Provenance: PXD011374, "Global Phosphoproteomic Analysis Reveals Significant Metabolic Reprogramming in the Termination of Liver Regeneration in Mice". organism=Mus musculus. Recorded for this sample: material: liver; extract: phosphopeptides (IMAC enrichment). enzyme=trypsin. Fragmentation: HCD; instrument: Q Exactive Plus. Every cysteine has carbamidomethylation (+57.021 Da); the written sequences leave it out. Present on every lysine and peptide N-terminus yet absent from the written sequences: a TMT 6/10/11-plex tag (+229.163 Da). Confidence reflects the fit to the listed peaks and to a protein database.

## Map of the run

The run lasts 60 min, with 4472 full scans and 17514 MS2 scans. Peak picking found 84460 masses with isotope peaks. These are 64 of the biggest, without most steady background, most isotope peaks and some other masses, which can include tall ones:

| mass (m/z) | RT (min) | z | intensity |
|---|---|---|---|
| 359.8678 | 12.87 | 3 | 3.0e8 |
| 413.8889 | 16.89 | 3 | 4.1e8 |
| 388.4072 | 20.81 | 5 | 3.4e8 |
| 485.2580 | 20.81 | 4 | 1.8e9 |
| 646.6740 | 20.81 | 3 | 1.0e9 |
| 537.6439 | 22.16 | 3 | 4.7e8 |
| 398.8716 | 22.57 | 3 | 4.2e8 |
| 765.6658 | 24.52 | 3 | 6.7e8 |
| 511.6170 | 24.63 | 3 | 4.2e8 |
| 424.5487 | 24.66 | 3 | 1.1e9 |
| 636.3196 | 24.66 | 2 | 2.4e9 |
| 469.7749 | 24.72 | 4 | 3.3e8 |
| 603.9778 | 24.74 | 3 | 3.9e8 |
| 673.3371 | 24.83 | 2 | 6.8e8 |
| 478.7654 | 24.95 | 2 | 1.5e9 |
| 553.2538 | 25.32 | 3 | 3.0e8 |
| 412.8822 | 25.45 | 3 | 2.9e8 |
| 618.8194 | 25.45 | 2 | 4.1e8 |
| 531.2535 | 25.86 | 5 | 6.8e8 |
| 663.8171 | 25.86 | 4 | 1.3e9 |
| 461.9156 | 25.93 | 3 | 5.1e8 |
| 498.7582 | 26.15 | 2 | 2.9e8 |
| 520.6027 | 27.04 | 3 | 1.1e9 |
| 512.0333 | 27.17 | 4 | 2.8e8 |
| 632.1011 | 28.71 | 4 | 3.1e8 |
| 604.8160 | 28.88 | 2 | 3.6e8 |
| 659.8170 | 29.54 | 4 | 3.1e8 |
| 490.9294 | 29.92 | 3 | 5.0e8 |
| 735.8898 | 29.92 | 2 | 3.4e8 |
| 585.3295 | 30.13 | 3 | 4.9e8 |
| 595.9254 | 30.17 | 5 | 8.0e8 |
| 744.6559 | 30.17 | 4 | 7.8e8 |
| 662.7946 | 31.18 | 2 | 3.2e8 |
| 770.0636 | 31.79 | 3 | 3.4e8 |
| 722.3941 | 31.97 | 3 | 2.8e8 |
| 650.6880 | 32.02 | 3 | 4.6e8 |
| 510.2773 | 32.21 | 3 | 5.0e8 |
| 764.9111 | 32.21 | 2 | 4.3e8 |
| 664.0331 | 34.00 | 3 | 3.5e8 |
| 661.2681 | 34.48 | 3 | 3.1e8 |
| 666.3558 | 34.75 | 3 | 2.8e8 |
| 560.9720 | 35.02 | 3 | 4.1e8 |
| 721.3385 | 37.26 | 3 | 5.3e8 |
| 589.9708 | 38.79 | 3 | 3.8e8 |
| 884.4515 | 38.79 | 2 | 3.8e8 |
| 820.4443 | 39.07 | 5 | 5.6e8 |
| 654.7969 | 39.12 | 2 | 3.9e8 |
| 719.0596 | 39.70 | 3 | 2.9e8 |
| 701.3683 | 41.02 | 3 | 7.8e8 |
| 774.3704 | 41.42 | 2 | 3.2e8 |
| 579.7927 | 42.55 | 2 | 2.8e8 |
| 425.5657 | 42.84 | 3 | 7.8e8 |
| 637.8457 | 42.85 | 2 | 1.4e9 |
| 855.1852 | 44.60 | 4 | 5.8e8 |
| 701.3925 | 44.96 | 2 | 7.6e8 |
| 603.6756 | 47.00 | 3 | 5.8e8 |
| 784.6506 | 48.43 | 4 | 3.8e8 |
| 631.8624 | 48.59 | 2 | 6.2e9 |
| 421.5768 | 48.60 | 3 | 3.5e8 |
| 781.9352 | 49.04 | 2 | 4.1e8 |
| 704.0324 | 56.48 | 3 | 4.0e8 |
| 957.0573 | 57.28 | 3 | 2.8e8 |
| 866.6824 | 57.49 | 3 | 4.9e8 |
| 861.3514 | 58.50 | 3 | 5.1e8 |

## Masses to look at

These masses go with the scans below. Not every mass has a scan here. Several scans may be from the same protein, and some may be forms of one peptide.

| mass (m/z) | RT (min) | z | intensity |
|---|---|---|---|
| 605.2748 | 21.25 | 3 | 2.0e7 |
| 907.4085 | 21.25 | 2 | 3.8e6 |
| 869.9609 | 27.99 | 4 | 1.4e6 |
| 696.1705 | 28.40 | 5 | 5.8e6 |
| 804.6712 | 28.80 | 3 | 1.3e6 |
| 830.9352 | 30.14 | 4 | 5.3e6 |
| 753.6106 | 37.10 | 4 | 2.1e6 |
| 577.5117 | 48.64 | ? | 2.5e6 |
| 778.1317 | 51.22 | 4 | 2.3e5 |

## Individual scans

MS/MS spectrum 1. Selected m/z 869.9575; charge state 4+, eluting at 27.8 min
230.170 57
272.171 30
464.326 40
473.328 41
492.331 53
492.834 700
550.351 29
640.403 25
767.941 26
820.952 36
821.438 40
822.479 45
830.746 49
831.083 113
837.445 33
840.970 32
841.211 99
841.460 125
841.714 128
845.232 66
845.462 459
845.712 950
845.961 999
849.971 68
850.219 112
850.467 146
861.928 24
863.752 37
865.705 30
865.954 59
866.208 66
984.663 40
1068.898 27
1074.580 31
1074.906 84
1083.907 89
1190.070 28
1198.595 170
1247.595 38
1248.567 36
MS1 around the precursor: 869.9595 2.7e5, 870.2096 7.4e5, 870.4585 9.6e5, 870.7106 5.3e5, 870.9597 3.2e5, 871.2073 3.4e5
Sequence: RRPPKGEEGS[Phospho]EEEETENGPKPK
Assignment confidence: 65%
Competing matches: RRPPKGEEGSEEEET[Phospho]ENGPKPK (25%)
These differ only in where the modification sits.
Source protein: RNA polymerase-associated protein CTR9 homolog (Ctr9, Q62018)
Ion assignments, taking the likeliest candidate: 845.96 [precursor-H3PO4⁴⁺ 2nd isotope] | 845.71 [precursor-H3PO4⁴⁺ isotope] | 492.83 [y5²⁺] | 845.46 [precursor-H3PO4⁴⁺] | 866.21 [precursor-NH3⁴⁺ 2nd isotope] | 865.95 [precursor-NH3⁴⁺ isotope] | 230.17 [cleaved tag] | 473.33 [y2] | 464.33 [y4²⁺] | 984.66 [y5] | 865.71 [precursor-NH3⁴⁺] | 1190.07 [b16²⁺] | 767.94 [b10-H3PO4²⁺] | 640.40 [b7²⁺]

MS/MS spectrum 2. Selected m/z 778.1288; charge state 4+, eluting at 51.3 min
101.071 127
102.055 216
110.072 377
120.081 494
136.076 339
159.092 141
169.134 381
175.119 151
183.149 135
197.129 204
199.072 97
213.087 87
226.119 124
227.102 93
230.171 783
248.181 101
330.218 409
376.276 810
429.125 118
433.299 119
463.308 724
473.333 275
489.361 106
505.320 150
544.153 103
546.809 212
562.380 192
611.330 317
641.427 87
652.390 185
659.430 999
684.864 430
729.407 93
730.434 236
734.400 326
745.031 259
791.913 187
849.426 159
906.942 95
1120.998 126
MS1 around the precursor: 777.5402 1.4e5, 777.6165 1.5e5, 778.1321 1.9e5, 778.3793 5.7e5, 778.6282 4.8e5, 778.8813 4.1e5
Sequence: KGGEFDEFVNDDT[Phospho]DDDLPVSK
Assignment confidence: 90%
Competing matches: none in contention
Source protein: RNA polymerase-associated protein CTR9 homolog (Ctr9, Q62018)
Ion assignments: 659.43 [y4] | 376.28 [y1] | 230.17 [cleaved tag] | 463.31 [y2] | 120.08 [imm F] | 684.86 [b8²⁺] | 330.22 [y4²⁺] | 169.13 [int PV-CO] | 734.40 [b9²⁺] | 611.33 [b7²⁺] | 102.06 [imm E] | 546.81 [b6²⁺] | 197.13 [int PV] | 562.38 [y3]

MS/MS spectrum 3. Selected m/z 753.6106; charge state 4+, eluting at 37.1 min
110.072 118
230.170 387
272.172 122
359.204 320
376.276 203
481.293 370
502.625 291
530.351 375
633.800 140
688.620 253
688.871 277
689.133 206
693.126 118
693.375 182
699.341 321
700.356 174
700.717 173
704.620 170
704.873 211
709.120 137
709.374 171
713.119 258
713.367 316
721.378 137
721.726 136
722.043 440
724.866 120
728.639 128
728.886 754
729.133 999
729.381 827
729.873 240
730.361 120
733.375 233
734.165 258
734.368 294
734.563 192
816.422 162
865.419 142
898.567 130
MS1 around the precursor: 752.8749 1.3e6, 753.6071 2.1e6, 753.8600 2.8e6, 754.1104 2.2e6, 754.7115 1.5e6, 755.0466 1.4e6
Sequence: KTEM[Oxidation]DKSPFNS[Phospho]PS[Phospho]PQDSPR
Assignment confidence: 30%
Competing matches: KTEM[Oxidation]DKS[Phospho]PFNSPS[Phospho]PQDSPR (20%)
These differ only in where the modification sits.
Source protein: Nuclear factor 1 C-type (Nfic, P70255), if the peptide is right
Ion assignments, taking the likeliest candidate: 230.17 [cleaved tag] | 699.34 [y6] | 359.20 [y3] | 865.42 [y8-H3PO4] | 272.17 [y2]

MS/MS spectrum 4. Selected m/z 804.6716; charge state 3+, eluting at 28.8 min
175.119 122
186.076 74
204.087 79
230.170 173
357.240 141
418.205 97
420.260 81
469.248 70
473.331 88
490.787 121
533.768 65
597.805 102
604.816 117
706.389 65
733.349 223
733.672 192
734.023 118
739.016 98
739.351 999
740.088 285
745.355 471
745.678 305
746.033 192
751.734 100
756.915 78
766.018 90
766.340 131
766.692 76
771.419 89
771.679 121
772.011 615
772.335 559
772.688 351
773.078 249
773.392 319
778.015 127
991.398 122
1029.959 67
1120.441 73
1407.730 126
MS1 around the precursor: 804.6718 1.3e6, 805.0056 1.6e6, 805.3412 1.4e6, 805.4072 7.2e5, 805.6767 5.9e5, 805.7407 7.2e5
Sequence: KGS[Phospho]GS[Phospho]EQEGEEEEGGER
Assignment confidence: 90%
Competing matches: none in contention
Source protein: RNA polymerase-associated protein CTR9 homolog (Ctr9, Q62018)
Ion assignments: 772.01 [precursor-H3PO4³⁺] | 230.17 [cleaved tag] | 357.24 [b3-H3PO4²⁺] | 175.12 [y1] | 991.40 [y9] | 597.81 [b7-H3PO4²⁺] | 418.21 [y4] | 1120.44 [y10] | 469.25 [b5-H3PO4²⁺] | 533.77 [b6-H3PO4²⁺]

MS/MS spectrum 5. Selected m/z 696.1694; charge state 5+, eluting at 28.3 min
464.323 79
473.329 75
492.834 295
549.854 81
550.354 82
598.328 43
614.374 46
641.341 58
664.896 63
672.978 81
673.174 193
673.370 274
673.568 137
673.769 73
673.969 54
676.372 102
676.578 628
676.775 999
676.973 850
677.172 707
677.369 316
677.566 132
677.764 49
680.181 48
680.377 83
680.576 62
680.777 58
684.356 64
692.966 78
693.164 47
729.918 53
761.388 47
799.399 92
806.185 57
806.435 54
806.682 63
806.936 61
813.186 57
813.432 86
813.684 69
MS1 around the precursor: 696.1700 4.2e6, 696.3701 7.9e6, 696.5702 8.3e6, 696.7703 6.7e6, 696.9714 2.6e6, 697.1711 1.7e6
Sequence: RRPPKGEEGS[Phospho]EEEETENGPKPK
Assignment confidence: 65%
Competing matches: RRPPKGEEGSEEEET[Phospho]ENGPKPK (25%)
These differ only in where the modification sits.
Source protein: RNA polymerase-associated protein CTR9 homolog (Ctr9, Q62018)
Ion assignments, taking the likeliest candidate: 676.78 [precursor-H3PO4⁵⁺ isotope] | 676.97 [precursor-H3PO4⁵⁺ 2nd isotope] | 677.17 [precursor-H3PO4⁵⁺ 3rd isotope] | 676.58 [precursor-H3PO4⁵⁺] | 492.83 [y5²⁺] | 550.35 [y6²⁺ isotope] | 549.85 [y6²⁺] | 464.32 [y4²⁺] | 473.33 [y2] | 664.90 [y8²⁺] | 614.37 [y7²⁺]

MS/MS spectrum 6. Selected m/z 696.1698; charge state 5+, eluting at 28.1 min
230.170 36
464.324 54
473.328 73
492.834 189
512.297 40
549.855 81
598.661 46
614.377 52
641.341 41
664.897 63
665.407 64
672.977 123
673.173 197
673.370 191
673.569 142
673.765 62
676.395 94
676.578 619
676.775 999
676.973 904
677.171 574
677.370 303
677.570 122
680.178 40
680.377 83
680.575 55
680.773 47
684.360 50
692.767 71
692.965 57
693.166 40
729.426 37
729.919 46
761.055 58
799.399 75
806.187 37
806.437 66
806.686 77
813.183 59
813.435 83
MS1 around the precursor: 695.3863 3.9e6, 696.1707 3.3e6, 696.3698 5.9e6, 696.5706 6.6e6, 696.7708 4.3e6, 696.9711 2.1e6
Sequence: RRPPKGEEGS[Phospho]EEEETENGPKPK
Assignment confidence: 80%
Competing matches: RRPPKGEEGSEEEET[Phospho]ENGPKPK (10%)
These differ only in where the modification sits.
Source protein: RNA polymerase-associated protein CTR9 homolog (Ctr9, Q62018)
Ion assignments, taking the likeliest candidate: 676.78 [precursor-H3PO4⁵⁺ isotope] | 676.97 [precursor-H3PO4⁵⁺ 2nd isotope] | 676.58 [precursor-H3PO4⁵⁺] | 677.17 [precursor-H3PO4⁵⁺ 3rd isotope] | 673.37 [int KGEE] | 492.83 [y5²⁺] | 549.86 [y6²⁺] | 473.33 [y2] | 692.77 [precursor-NH3⁵⁺] | 664.90 [y8²⁺] | 692.97 [precursor-NH3⁵⁺ isotope] | 464.32 [y4²⁺] | 614.38 [y7²⁺] | 693.17 [precursor-NH3⁵⁺ 2nd isotope] | 729.43 [y9²⁺] | 230.17 [cleaved tag]

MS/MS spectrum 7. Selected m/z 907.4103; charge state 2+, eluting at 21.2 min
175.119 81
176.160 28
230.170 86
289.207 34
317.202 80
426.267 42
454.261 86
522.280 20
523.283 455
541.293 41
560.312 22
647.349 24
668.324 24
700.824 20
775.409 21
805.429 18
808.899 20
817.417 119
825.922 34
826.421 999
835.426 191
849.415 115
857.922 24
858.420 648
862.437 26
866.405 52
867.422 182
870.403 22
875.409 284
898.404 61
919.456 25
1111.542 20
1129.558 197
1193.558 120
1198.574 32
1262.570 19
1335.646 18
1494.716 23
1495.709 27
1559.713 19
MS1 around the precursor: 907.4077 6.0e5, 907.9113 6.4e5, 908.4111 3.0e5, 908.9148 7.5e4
Sequence: SHS[Phospho]PSM[Oxidation]SQSGSQLR
Assignment confidence: 95%
Competing matches: none in contention
Source protein: LIM domain only 7 (Lmo7, A0AAQ4VMW3)
Ion assignments: 858.42 [precursor-H3PO4²⁺] | 523.28 [b3-H3PO4] | 875.41 [precursor-CH4SO²⁺] | 1129.56 [y11-CH4SO] | 1193.56 [y11] | 454.26 [b2] | 230.17 [cleaved tag] | 175.12 [y1] | 317.20 [b1] | 898.40 [precursor-H2O²⁺] | 426.27 [a2] | 289.21 [a1] | 862.44 [y8] | 647.35 [y6] | 560.31 [y5] | 775.41 [y7] | 1262.57 [y12-H3PO4]

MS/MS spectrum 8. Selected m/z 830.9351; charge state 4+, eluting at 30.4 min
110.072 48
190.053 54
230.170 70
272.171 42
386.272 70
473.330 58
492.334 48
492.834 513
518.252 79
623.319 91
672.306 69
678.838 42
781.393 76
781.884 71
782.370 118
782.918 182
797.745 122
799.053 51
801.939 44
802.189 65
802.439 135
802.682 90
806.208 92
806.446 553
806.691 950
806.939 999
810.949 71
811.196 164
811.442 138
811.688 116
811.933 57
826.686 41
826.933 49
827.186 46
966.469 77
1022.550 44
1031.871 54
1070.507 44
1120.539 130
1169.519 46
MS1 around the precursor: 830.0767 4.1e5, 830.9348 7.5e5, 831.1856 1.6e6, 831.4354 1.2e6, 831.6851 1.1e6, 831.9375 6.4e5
Sequence: RPPKGEEGS[Phospho]EEEETENGPKPK
Assignment confidence: 40%
Competing matches: RPPKGEEGSEEEET[Phospho]ENGPKPK (20%)
These differ only in where the modification sits.
Source protein: RNA polymerase-associated protein CTR9 homolog (Ctr9, Q62018), if the peptide is right
Ion assignments, taking the likeliest candidate: 806.94 [precursor-H3PO4⁴⁺ 2nd isotope] | 806.69 [precursor-H3PO4⁴⁺ isotope] | 806.45 [precursor-H3PO4⁴⁺] | 492.83 [y5²⁺] | 230.17 [cleaved tag] | 386.27 [b1] | 473.33 [y2] | 826.93 [precursor-NH3⁴⁺ isotope] | 827.19 [precursor-NH3⁴⁺ 2nd isotope] | 826.69 [precursor-NH3⁴⁺]

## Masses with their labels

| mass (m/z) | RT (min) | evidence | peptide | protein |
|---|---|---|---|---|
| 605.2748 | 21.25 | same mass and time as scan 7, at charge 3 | SHS[Phospho]PSM[Oxidation]SQSGSQLR | Lmo7 |
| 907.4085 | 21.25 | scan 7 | SHS[Phospho]PSM[Oxidation]SQSGSQLR | Lmo7 |
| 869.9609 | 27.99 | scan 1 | RRPPKGEEGS[Phospho]EEEETENGPKPK (site uncertain) | Ctr9 |
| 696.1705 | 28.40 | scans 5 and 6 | RRPPKGEEGS[Phospho]EEEETENGPKPK (site uncertain) | Ctr9 |
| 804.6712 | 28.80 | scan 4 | KGS[Phospho]GS[Phospho]EQEGEEEEGGER | Ctr9 |
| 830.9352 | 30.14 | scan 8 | RPPKGEEGS[Phospho]EEEETENGPKPK (only a guess) | Ctr9, if the peptide is right |
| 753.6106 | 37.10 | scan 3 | KTEM[Oxidation]DKSPFNS[Phospho]PS[Phospho]PQDSPR (only a guess) | Nfic, if the peptide is right |
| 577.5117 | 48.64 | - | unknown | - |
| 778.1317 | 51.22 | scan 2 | KGGEFDEFVNDDT[Phospho]DDDLPVSK | Ctr9 |

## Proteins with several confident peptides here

- Scans 1, 2, 4, 5 and 6: 3 peptides of RNA polymerase-associated protein CTR9 homolog (Ctr9, Q62018). These scans cover residues 913-933, 939-955 and 961-982 of its 1173 residues. Scan 8 may belong here too.